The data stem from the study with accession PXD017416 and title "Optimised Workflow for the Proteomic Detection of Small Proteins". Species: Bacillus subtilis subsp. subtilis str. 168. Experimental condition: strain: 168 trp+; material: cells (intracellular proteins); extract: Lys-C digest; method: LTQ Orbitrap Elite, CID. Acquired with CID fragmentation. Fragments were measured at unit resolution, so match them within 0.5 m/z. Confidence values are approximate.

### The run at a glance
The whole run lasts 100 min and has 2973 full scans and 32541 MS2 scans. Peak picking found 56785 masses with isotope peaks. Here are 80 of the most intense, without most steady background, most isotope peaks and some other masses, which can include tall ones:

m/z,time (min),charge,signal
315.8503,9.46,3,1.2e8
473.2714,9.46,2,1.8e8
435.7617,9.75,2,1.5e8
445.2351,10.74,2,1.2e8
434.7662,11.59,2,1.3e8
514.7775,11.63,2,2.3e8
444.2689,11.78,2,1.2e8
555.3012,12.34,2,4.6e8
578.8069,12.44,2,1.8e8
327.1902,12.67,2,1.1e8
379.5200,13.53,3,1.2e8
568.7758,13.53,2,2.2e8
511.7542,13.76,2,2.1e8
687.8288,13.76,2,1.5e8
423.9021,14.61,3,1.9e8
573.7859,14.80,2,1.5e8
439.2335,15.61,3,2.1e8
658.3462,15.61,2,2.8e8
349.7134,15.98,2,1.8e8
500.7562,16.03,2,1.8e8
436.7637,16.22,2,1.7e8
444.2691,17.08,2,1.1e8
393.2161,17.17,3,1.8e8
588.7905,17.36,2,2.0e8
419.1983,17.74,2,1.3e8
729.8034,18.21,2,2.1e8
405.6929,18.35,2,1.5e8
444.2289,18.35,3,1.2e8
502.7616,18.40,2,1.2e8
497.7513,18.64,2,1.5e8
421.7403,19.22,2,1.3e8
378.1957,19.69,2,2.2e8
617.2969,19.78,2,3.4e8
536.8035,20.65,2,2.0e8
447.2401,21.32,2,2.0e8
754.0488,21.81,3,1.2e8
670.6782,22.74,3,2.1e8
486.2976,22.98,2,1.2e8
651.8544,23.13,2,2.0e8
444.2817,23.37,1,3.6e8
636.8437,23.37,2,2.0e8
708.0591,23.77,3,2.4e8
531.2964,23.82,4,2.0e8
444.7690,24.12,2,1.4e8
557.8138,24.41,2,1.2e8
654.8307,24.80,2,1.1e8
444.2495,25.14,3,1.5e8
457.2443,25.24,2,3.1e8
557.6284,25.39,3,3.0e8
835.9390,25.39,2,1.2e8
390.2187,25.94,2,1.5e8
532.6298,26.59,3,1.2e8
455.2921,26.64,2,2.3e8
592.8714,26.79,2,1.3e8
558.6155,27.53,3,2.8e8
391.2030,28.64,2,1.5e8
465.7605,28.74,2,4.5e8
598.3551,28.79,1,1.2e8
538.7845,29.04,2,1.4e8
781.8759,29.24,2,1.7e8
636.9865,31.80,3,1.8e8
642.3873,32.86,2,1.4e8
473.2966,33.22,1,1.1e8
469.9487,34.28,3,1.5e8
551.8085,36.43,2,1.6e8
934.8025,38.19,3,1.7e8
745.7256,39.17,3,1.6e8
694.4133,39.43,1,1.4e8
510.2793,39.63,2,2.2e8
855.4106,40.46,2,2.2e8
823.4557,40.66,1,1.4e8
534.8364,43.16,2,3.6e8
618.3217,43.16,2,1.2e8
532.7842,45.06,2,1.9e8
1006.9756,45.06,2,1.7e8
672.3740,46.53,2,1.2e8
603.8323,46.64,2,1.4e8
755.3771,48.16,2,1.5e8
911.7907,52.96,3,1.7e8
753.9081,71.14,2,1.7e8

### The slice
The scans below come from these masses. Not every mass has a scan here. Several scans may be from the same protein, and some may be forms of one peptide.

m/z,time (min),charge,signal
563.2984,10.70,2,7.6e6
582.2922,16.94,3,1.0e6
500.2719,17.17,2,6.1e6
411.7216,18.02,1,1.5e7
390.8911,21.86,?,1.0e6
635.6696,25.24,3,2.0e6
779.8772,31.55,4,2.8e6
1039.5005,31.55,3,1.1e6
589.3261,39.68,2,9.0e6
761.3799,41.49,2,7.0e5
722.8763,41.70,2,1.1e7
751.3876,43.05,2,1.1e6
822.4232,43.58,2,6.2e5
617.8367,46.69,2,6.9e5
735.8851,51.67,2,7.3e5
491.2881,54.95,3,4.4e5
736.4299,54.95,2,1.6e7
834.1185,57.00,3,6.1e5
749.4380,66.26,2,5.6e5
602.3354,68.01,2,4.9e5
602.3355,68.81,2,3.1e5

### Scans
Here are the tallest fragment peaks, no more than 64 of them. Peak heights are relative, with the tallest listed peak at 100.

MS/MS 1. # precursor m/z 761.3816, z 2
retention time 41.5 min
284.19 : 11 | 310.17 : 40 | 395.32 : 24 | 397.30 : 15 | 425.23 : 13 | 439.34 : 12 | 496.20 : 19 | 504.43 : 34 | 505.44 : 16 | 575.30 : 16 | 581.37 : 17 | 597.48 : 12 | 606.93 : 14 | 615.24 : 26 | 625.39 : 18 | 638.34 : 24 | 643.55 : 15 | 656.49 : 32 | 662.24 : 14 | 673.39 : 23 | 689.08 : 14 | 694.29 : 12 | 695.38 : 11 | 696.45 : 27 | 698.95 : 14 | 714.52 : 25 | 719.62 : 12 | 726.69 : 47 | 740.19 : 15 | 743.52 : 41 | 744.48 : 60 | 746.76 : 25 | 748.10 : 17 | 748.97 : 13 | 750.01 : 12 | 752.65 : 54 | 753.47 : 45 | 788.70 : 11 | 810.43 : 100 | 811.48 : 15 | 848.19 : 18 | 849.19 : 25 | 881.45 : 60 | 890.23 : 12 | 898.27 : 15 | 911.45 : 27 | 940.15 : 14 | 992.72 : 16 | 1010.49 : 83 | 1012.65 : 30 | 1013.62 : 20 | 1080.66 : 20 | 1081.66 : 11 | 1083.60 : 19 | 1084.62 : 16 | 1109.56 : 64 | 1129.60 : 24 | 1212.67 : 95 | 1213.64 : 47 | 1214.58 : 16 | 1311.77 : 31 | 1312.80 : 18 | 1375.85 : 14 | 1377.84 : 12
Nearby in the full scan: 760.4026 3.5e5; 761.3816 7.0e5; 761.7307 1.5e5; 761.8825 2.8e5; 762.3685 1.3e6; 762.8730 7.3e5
Interpreted peaks: y3 425.23; y5 673.39; y6 810.43; y7 911.45; y8 1012.65; y9 1083.60; y11 1311.77; y11²⁺ 656.49; b4 439.34; b12 1375.85; b7-H2O 694.29; y2 or b3 310.17; y10²⁺ or b11²⁺ 606.93; y10 or b11 1212.67; parent-H2O²⁺ 752.65; y6+i 811.48; y8+i 1013.62; y9+i 1084.62; y11+i 1312.80
Leading candidate: (+26.02)-AIVEATTHFTDYK, probability 60%
From: Pyridoxal 5'-phosphate synthase subunit PdxS (pdxS, P37527), if the peptide is right

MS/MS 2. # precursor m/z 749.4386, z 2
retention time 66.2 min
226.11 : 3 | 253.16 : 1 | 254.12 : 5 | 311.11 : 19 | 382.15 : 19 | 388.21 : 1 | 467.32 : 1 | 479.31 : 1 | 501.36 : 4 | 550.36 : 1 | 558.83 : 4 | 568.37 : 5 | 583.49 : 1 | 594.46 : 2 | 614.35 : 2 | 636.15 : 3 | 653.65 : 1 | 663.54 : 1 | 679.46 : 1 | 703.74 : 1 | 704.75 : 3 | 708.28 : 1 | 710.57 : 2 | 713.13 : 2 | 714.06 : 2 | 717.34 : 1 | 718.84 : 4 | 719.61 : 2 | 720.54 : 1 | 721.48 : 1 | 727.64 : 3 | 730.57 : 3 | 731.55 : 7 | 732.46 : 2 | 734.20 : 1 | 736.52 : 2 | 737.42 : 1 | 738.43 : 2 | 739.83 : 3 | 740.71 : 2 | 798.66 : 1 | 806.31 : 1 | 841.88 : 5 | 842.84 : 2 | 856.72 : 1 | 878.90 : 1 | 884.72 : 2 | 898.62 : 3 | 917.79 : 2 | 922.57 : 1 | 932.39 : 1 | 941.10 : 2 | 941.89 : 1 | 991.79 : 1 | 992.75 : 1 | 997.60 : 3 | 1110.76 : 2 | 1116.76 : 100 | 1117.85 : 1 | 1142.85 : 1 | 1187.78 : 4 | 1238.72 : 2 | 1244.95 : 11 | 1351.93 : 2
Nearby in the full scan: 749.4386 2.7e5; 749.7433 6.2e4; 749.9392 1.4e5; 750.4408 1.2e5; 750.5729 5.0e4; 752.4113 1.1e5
Interpreted peaks: y4 501.36; y6 727.64; y9 1116.76; y9²⁺ 558.83; y10 1187.78; y11 1244.95; b2 254.12; b3 311.11; b4 382.15; b8 884.72; b9 997.60; b10 1110.76; b12 1351.93; a2 226.11; y9+i 1117.85
Leading candidate: (+26.02)-NLGAPYELLLQIK, probability 90%
From: Pyridoxal 5'-phosphate synthase subunit PdxS (pdxS, P37527)

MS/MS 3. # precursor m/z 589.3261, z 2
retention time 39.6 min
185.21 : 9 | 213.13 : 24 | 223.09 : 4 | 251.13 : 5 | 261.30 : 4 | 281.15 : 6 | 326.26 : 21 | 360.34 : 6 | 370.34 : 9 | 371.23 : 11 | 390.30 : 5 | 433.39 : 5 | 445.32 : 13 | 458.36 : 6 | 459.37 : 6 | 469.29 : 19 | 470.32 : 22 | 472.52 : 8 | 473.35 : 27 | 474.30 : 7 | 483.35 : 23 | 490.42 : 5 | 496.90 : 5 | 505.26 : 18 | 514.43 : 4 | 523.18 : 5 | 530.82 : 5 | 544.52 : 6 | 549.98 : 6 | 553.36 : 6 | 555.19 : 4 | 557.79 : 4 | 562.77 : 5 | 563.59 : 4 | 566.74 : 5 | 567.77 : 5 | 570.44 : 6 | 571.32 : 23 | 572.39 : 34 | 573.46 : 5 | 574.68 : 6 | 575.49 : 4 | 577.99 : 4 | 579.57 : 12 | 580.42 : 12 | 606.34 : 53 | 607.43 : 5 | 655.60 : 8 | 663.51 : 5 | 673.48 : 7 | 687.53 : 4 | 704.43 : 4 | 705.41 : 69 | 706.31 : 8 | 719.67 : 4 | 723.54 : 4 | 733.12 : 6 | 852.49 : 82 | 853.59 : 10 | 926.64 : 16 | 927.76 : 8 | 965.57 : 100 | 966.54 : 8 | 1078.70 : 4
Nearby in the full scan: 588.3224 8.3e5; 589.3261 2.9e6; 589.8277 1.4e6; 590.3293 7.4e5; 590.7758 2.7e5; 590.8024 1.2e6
Interpreted peaks: y3 390.30; y4 505.26; y5 606.34; y6 705.41; y7 852.49; y8 965.57; y8²⁺ 483.35; y9 1078.70; b2 213.13; b3 326.26; b4 473.35; b5 572.39; b6 673.48; a2 185.21; a4 445.32; b4+i 474.30; b5+i 573.46; y5+i 607.43; y6+i 706.31; y7+i 853.59; y8+i 966.54
Leading candidate: VLLFVTDNEK, probability 99%
From: General stress protein 17M (yflT, P80241)

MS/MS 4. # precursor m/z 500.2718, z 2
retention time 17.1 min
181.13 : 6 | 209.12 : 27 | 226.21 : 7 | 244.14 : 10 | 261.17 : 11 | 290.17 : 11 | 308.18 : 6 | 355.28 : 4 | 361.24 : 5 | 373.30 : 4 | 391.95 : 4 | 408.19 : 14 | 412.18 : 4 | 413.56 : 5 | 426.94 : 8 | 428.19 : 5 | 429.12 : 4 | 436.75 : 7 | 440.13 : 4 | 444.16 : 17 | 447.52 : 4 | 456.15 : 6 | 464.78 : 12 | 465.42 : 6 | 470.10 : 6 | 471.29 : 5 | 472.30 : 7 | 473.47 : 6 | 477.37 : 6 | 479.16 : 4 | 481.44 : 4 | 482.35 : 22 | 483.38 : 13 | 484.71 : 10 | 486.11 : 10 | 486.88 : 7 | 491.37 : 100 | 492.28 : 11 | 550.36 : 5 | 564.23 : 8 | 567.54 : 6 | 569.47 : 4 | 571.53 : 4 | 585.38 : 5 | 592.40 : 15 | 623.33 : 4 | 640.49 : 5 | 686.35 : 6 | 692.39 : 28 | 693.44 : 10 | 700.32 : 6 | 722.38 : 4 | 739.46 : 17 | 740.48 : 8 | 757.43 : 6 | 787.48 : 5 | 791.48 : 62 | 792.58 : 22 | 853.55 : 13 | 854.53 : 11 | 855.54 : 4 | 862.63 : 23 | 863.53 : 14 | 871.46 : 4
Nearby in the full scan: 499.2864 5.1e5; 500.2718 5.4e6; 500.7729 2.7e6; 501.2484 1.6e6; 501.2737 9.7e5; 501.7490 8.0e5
Interpreted peaks: y2 261.17; y3 408.19; y6 692.39; y7 791.48; y8 862.63; b2 209.12; b3 308.18; b6 592.40; b7 739.46; b8 853.55; y2-NH3 244.14; b3-H2O 290.17; b7-NH3 722.38; a2 181.13; parent-H2O²⁺ 491.37; y6+i 693.44; b7+i 740.48; y7+i 792.58; y8+i 863.53
Leading candidate: HAVGNIFNK, probability 99%
From: General stress protein 17M (yflT, P80241)

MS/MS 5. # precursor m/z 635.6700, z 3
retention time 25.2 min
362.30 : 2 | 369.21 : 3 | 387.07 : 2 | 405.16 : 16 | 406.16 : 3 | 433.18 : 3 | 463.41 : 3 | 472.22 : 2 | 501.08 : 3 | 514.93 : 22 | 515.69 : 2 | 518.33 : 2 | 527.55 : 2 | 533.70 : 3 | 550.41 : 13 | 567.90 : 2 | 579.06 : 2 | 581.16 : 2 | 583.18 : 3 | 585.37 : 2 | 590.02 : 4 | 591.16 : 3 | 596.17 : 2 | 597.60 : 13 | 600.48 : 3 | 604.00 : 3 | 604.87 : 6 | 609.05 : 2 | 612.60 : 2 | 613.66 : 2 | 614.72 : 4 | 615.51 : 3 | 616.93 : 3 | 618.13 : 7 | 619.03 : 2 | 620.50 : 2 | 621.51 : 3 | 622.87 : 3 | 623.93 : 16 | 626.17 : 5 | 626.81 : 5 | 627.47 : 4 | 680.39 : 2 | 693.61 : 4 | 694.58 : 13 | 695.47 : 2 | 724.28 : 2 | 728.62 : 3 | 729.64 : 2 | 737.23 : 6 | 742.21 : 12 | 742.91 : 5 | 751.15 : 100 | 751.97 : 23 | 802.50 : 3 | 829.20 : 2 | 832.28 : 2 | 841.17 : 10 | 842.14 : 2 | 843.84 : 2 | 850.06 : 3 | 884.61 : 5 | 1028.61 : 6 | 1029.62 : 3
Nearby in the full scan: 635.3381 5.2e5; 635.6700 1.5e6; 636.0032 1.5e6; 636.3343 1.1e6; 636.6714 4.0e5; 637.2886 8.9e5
Interpreted peaks: -
Leading candidate: none found

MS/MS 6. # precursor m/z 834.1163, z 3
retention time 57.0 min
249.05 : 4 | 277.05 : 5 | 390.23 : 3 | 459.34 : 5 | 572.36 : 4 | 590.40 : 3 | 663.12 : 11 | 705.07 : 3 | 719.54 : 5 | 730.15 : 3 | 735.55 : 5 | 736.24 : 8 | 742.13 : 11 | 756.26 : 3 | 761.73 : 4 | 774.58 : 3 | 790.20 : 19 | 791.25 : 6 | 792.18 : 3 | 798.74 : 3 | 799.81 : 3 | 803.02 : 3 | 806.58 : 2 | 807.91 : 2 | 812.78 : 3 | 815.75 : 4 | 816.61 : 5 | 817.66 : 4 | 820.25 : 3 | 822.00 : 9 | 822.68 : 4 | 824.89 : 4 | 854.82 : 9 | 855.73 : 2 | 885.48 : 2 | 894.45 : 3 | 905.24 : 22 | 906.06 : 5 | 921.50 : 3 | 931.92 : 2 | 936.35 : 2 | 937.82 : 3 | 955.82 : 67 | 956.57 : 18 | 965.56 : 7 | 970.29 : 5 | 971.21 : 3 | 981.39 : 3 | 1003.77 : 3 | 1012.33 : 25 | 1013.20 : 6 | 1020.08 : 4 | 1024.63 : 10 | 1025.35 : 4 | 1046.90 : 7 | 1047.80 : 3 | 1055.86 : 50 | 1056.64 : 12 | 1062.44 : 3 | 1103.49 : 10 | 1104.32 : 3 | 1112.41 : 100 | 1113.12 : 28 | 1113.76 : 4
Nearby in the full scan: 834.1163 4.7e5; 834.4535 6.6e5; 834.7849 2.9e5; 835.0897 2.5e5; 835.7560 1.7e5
Interpreted peaks: y12²⁺ 705.07; y14²⁺ 790.20; y15²⁺ 854.82; y16²⁺ 905.24; y17²⁺ 955.82; y18²⁺ 1012.33; y19²⁺ 1055.86; y20²⁺ 1112.41; y20³⁺ 742.13; b3 390.23; b5 590.40; b4-H2O 459.34; b5-H2O 572.36
Leading candidate: YILSLTTEGIDEILATRSQTFK isolated at M+1, probability 85%
From: Regulatory protein MgsR (mgsR, P54503)

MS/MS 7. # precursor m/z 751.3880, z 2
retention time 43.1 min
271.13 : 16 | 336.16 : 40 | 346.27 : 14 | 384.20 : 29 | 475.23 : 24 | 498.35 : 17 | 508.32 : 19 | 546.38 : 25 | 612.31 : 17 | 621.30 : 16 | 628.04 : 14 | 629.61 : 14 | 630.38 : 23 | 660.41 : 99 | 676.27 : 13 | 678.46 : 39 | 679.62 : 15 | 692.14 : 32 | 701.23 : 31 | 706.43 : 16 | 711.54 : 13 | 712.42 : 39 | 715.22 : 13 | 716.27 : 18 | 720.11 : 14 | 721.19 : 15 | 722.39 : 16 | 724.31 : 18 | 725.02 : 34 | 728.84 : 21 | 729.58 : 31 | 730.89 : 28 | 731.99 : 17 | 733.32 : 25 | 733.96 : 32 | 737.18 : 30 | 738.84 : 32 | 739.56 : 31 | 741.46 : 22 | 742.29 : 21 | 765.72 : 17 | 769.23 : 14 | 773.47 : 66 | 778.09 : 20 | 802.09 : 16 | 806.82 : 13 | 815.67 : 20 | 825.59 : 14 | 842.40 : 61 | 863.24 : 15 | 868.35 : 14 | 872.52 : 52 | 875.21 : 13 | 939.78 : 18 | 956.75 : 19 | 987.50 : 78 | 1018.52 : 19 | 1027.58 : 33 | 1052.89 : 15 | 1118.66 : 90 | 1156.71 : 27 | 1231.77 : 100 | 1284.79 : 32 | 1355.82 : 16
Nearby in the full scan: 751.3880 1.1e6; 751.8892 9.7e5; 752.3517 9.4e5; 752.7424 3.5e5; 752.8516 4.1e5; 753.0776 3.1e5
Interpreted peaks: y3 346.27; y4 475.23; y5 546.38; y6 660.41; y7 773.47; y8 872.52; y9 987.50; y10 1118.66; y11 1231.77; b3 271.13; b4 384.20; b6 630.38; b7 729.58; b8 842.40; b9 956.75; b10 1027.58; b11 1156.71; b12 1284.79; b13 1355.82; b6-H2O 612.31; b7-H2O 711.54
Leading candidate: (+57.02)-GGVIMDVINAEQAK, probability 55%
From: Pyridoxal 5'-phosphate synthase subunit PdxS (pdxS, P37527), if the peptide is right

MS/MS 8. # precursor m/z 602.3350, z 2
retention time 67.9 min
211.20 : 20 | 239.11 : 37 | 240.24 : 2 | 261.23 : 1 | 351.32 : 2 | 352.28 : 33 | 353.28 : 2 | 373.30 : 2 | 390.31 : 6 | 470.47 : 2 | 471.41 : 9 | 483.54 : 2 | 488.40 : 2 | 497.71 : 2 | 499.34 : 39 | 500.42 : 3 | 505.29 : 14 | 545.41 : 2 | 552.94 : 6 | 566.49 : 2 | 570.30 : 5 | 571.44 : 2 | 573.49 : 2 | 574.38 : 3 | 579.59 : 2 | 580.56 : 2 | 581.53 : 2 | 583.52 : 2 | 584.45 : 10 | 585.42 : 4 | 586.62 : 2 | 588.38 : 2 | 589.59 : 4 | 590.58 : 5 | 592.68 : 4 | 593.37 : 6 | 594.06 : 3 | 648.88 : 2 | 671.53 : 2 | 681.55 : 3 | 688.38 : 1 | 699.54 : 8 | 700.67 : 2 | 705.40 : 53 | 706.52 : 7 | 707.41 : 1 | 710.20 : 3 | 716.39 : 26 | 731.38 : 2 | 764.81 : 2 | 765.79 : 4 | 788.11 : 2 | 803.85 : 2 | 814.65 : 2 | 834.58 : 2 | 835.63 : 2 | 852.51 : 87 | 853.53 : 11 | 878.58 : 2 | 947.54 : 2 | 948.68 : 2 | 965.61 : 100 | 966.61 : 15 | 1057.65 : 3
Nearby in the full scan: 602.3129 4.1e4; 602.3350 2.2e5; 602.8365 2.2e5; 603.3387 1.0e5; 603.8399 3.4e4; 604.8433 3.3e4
Relative to scan 3, this peptide measures about 26.02 Da heavier. Shared peaks include scan 3's y3, y4, y6, y7, y8 and y8²⁺. Moved by the same mass: scan 3's b2 to 239.11, b3 to 352.28, b4 to 499.34, b6 to 699.54.
Interpreted peaks: y3 390.31; y4 505.29; y6 705.40; y7 852.51; y8 965.61; y8²⁺ 483.54; b2 239.11; b3 352.28; b4 499.34; b6 699.54; b7 814.65; b9 1057.65; y5-H2O 588.38; y7-H2O 834.58; y8-H2O 947.54; b5-H2O 580.56; b6-H2O 681.55; a2 211.20; a4 471.41; parent-H2O²⁺ 593.37; b4+i 500.42; b6+i 700.67; y6+i 706.52; y7+i 853.53; y8+i 966.61
Leading candidate: (+26.02)-VLLFVTDNEK, probability 70%
From: General stress protein 17M (yflT, P80241), if the peptide is right

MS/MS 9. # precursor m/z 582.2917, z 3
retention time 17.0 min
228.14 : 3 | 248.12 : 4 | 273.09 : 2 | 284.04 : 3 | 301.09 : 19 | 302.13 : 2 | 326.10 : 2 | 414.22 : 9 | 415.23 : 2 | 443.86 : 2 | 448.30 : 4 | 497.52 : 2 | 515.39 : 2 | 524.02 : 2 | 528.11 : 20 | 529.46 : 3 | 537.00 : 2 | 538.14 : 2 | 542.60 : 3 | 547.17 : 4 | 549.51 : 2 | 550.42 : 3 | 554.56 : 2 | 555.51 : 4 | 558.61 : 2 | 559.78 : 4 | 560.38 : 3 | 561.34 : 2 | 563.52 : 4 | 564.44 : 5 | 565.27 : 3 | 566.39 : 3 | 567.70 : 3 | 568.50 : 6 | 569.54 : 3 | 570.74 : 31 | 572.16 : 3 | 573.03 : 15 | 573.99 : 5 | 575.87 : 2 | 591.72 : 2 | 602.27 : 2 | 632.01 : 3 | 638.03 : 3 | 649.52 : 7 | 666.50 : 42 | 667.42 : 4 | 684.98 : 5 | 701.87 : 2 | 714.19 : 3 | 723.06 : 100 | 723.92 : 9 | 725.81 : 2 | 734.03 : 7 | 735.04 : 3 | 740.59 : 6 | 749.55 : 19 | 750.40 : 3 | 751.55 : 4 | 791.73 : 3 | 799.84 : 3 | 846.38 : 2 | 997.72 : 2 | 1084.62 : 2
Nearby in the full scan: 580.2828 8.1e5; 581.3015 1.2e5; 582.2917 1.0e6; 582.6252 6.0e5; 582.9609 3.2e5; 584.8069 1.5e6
Interpreted peaks: y2 248.12; y4 448.30; y11²⁺ 638.03; y12²⁺ 666.50; y13²⁺ 723.06; b2 301.09; b3 414.22; b11²⁺ 649.52; b12²⁺ 684.98; b13²⁺ 749.55; b14²⁺ 799.84; b9²⁺ or y14³⁺ 528.11; b3+i 415.23
Leading candidate: YHLGANRELQDAETK, probability 99%
From: 2-oxoglutarate dehydrogenase E1 component (odhA, P23129)

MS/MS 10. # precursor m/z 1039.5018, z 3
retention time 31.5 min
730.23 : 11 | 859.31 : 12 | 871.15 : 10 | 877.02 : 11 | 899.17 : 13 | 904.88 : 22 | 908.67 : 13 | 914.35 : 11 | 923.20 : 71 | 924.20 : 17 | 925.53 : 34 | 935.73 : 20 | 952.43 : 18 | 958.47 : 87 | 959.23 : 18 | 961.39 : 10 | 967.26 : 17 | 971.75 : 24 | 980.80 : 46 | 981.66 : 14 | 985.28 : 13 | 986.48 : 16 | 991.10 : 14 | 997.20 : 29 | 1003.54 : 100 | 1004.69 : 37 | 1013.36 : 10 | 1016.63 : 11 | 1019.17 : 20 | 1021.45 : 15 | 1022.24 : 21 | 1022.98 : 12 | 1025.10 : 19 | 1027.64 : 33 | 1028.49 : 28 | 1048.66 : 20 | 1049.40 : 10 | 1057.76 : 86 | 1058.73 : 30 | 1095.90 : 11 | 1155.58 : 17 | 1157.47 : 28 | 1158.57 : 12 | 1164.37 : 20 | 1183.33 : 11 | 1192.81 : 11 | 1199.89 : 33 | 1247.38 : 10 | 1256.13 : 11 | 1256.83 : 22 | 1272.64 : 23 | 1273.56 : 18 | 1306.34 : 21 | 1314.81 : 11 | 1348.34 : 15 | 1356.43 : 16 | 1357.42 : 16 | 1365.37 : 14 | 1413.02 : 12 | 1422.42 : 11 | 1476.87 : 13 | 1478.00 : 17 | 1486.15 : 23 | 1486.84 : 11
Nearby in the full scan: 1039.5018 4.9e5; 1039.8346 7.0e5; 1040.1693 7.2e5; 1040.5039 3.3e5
Interpreted peaks: y10 1003.54; y14²⁺ 730.23; y17²⁺ 923.20; y18²⁺ 980.80; y21²⁺ 1164.37; y22²⁺ 1199.89; y23²⁺ 1256.13; y25³⁺ 925.53; y26³⁺ 958.47; b10 1157.47; b11 1272.64; b18²⁺ 1057.76; b23²⁺ 1314.81; b24²⁺ 1365.37; y10-NH3 986.48; y10+i 1004.69; b10+i 1158.57; b11+i 1273.56
Leading candidate: EDVYVLAHDDDRTERLADNTNANTIGAK, probability 90%
From: General stress protein 17M (yflT, P80241)

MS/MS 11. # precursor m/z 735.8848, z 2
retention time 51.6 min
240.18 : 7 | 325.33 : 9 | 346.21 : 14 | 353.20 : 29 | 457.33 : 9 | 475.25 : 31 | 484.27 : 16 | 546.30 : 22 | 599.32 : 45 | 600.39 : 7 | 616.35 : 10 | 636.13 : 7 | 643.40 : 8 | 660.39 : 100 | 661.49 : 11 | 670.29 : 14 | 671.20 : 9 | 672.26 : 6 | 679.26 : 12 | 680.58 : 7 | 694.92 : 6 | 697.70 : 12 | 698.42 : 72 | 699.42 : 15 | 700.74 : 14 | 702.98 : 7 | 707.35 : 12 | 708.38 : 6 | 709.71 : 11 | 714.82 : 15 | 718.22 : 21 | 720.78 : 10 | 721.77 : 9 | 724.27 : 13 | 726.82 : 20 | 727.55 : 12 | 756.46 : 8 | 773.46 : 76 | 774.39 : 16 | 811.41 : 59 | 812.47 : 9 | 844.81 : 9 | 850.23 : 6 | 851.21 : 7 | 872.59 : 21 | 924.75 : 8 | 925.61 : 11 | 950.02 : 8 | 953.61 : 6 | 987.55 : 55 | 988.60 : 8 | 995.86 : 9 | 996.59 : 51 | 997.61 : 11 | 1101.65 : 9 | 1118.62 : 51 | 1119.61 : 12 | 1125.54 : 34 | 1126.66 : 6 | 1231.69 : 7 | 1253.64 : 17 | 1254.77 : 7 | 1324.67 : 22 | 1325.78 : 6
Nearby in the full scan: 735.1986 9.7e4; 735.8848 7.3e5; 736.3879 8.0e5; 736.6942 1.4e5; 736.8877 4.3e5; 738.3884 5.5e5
Interpreted peaks: -
Leading candidate: no reliable match

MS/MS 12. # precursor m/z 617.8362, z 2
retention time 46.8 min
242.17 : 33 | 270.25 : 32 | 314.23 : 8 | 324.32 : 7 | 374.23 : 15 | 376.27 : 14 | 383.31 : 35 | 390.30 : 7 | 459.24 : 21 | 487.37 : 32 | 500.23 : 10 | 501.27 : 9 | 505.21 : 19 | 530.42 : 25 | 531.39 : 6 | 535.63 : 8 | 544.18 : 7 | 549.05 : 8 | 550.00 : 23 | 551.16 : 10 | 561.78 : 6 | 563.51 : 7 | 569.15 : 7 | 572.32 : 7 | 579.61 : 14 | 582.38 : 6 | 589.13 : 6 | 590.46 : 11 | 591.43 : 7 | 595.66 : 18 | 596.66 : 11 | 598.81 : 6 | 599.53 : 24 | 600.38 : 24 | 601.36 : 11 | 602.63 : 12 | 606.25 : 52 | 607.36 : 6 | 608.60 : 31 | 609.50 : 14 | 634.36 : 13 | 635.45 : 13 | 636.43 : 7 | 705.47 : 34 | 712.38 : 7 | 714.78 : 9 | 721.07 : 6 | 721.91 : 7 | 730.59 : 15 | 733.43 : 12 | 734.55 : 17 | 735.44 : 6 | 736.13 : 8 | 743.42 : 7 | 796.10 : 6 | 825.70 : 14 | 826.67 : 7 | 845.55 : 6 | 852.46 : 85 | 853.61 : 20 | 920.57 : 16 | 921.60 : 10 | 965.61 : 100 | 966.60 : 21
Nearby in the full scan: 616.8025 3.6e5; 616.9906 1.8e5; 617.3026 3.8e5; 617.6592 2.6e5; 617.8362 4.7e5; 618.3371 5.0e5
Compared with scan 3, the neutral mass is about 57.02 Da heavier. Recurring here: scan 3's y3, y4, y5, y6, y7 and y8. Moved by the same mass: scan 3's b2 to 270.25, b3 to 383.31, b4 to 530.42, b6 to 730.59.
Interpreted peaks: y3 390.30; y4 505.21; y5 606.25; y6 705.47; y7 852.46; y8 965.61; b2 270.25; b3 383.31; b4 530.42; b6 730.59; b7 845.55; b6-H2O 712.38; a2 242.17; parent-H2O²⁺ 608.60; b4+i 531.39; y5+i 607.36; y7+i 853.61; y8+i 966.60
Leading candidate: (+57.02)-VLLFVTDNEK, probability 70%
From: General stress protein 17M (yflT, P80241), if the peptide is right

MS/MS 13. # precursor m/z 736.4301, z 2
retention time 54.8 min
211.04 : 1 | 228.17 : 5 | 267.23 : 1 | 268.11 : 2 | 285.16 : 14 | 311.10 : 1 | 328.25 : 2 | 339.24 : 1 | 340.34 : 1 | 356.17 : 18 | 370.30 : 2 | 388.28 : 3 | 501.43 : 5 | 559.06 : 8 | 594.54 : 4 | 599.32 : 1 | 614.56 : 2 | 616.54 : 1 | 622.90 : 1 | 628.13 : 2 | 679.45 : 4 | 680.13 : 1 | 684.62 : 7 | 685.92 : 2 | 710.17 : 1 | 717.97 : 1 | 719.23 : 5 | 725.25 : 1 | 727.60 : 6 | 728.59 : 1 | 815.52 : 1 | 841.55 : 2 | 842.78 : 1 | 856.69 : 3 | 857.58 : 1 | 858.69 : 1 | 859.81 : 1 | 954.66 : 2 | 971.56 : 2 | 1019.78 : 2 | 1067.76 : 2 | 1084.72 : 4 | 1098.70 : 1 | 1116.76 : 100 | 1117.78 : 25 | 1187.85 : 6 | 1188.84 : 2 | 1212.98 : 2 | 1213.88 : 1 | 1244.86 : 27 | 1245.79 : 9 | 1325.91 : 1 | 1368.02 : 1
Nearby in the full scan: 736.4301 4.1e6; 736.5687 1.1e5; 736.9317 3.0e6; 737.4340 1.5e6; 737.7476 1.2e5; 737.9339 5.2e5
Against scan 2, this peptide measures about 26.02 Da lighter. Recurring here: that scan's y4, y9, y9²⁺, y10 and y11. Moved by the same mass: scan 2's b2 to 228.17, b3 to 285.16, b4 to 356.17, b9 to 971.56, b10 to 1084.72.
Interpreted peaks: y3 388.28; y4 501.43; y5 614.56; y7 856.69; y9 1116.76; y9²⁺ 559.06; y10 1187.85; y10²⁺ 594.54; y11 1244.86; y12²⁺ 679.45; b2 228.17; b3 285.16; b4 356.17; b9 971.56; b10 1084.72; b9-NH3 954.66; b10-NH3 1067.76; y7+i 857.58; y9+i 1117.78; y10+i 1188.84; y11+i 1245.79
Leading candidate: NLGAPYELLLQIK, probability 99%
From: Pyridoxal 5'-phosphate synthase subunit PdxS (pdxS, P37527)

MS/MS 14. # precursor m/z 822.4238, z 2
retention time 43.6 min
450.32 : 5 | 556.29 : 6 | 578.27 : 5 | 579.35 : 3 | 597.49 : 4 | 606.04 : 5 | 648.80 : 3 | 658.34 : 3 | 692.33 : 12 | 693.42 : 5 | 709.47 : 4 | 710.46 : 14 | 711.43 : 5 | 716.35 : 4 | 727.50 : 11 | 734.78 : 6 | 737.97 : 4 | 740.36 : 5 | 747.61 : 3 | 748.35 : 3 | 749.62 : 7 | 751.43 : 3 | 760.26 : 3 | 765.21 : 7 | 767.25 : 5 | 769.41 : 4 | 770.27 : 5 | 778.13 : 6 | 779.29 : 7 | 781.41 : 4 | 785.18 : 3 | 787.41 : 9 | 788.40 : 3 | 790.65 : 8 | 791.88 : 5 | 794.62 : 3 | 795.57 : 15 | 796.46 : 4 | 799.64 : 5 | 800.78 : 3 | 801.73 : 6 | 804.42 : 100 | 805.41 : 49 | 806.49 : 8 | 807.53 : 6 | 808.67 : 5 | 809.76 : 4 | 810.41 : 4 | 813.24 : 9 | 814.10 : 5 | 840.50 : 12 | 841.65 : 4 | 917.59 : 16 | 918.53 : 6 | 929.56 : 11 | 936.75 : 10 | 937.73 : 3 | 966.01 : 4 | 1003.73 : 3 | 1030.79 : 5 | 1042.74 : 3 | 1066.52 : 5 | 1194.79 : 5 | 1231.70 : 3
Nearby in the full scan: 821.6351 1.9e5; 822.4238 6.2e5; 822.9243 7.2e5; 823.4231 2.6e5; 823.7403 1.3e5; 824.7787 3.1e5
Interpreted peaks: y3 450.32; y4 578.27; y6 804.42; y7 917.59; y10 1231.70; b7 727.50; b8 840.50; b10 1066.52; b11 1194.79; y6-NH3 787.41; b7-H2O 709.47; b7-NH3 710.46; parent-H2O²⁺ 813.24; b7-NH3+i 711.43; y6-NH3+i 788.40; y6+i 805.41; b8+i 841.65; y7+i 918.53
Leading candidate: GIEISNLLPEQRM(+15.99)Q, probability 99%
From: Pyridoxal 5'-phosphate synthase subunit PdxS (pdxS, P37527)

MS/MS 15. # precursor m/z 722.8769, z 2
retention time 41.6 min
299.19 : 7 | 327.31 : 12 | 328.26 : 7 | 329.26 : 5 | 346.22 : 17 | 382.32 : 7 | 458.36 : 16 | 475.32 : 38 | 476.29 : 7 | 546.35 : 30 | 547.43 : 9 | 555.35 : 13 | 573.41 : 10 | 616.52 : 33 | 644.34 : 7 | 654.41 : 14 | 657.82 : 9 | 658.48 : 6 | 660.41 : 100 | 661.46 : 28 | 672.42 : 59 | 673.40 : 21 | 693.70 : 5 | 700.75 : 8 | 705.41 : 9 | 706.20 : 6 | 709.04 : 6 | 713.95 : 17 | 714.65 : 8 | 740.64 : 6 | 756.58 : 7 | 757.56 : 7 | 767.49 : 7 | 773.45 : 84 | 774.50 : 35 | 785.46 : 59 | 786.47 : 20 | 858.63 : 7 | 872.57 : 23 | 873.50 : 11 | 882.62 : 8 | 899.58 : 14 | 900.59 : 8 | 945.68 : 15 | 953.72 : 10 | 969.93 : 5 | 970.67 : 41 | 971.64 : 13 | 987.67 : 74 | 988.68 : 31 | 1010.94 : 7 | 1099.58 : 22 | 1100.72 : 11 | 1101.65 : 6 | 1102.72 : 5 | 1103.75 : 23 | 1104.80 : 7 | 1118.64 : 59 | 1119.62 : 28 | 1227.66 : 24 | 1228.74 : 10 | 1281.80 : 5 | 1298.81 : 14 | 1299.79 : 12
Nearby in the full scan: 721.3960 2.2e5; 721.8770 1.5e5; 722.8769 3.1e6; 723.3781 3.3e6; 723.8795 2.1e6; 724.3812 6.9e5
Interpreted peaks: y3 346.22; y4 475.32; y5 546.35; y6 660.41; y7 773.45; y8 872.57; y9 987.67; y10 1118.64; y11²⁺ 616.52; b4 327.31; b5 458.36; b6 573.41; b7 672.42; b8 785.46; b9 899.58; b10 970.67; b11 1099.58; b12 1227.66; b13 1298.81; y7-NH3 756.58; b6-H2O 555.35; b7-H2O 654.41; b8-H2O 767.49; b13-NH3 1281.80; a4 299.19; a7 644.34; parent-H2O²⁺ 713.95; y4+i 476.29; y5+i 547.43; y6+i 661.46; b7+i 673.40; y7+i 774.50; b8+i 786.47; y8+i 873.50; b9+i 900.59; b10+i 971.64; y9+i 988.68; b11+i 1100.72; y10+i 1119.62; b12+i 1228.74; b13+i 1299.79
Leading candidate: GGVIMDVINAEQAK, probability 99%
From: Pyridoxal 5'-phosphate synthase subunit PdxS (pdxS, P37527)

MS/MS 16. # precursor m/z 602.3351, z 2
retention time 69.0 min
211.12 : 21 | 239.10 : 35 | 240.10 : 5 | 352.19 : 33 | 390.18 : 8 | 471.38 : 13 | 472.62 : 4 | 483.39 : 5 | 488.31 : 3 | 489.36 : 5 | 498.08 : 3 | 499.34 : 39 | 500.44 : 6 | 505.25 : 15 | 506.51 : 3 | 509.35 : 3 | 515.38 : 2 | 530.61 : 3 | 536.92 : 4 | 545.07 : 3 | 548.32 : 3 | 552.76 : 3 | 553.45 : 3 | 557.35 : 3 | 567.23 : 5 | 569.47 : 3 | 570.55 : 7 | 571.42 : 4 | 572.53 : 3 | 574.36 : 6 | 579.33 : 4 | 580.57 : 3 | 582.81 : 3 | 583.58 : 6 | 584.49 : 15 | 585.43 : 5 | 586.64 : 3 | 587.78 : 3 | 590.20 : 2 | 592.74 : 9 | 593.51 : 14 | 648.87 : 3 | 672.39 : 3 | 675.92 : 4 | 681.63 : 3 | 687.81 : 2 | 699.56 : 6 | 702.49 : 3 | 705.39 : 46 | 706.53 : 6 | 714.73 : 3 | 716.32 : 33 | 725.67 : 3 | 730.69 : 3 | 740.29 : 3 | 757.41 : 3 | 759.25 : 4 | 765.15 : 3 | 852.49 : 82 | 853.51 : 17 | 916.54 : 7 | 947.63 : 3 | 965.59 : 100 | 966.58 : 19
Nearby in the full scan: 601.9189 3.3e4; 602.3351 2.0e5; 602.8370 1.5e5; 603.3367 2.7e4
Relative to scan 3, this peptide measures about 26.02 Da heavier. Shared peaks include that scan's y3, y4, y6, y7 and y8. Moved by the same mass: scan 3's b2 to 239.10, b3 to 352.19, b4 to 499.34, b6 to 699.56.
Interpreted peaks: y3 390.18; y4 505.25; y6 705.39; y7 852.49; y8 965.59; b2 239.10; b3 352.19; b4 499.34; b6 699.56; y4-NH3 488.31; a2 211.12; a4 471.38; parent-H2O²⁺ 593.51; b4+i 500.44; y6+i 706.53; y7+i 853.51; y8+i 966.58
Leading candidate: (+26.02)-VLLFVTDNEK, probability 75%
From: General stress protein 17M (yflT, P80241), if the peptide is right

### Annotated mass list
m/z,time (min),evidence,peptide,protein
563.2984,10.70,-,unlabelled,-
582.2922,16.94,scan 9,YHLGANRELQDAETK,odhA
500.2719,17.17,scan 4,HAVGNIFNK,yflT
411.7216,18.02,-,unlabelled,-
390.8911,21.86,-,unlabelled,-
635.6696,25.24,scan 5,unlabelled,-
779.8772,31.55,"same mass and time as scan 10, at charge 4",EDVYVLAHDDDRTERLADNTNANTIGAK,yflT
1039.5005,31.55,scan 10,EDVYVLAHDDDRTERLADNTNANTIGAK,yflT
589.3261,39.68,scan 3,VLLFVTDNEK,yflT
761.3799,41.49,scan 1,(+26.02)-AIVEATTHFTDYK (uncertain),"pdxS, if the peptide is right"
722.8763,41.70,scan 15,GGVIMDVINAEQAK,pdxS
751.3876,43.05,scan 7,(+57.02)-GGVIMDVINAEQAK (uncertain),"pdxS, if the peptide is right"
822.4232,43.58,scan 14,GIEISNLLPEQRM(+15.99)Q,pdxS
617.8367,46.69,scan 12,(+57.02)-VLLFVTDNEK (uncertain),"yflT, if the peptide is right"
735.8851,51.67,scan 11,unlabelled,-
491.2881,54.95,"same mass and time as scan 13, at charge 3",NLGAPYELLLQIK,pdxS
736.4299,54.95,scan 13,NLGAPYELLLQIK,pdxS
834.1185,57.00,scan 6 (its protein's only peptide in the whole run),YILSLTTEGIDEILATRSQTFK isolated at M+1,mgsR (rests on one peptide)
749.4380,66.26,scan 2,(+26.02)-NLGAPYELLLQIK,pdxS
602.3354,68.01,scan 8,(+26.02)-VLLFVTDNEK (uncertain),"yflT, if the peptide is right"
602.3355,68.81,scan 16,(+26.02)-VLLFVTDNEK (uncertain),"yflT, if the peptide is right"

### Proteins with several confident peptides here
- Scans 2, 13, 14 and 15: 3 peptides of Pyridoxal 5'-phosphate synthase subunit PdxS (pdxS, P37527). These scans cover residues 19-32, 188-200 and 277-290 of its 294 residues. Scans 1 and 7 may belong here too.
- Scans 3, 4 and 10: 3 peptides of General stress protein 17M (yflT, P80241). These scans cover residues 29-56, 62-70 and 101-110 of its 115 residues. Scans 8, 12 and 16 may belong here too.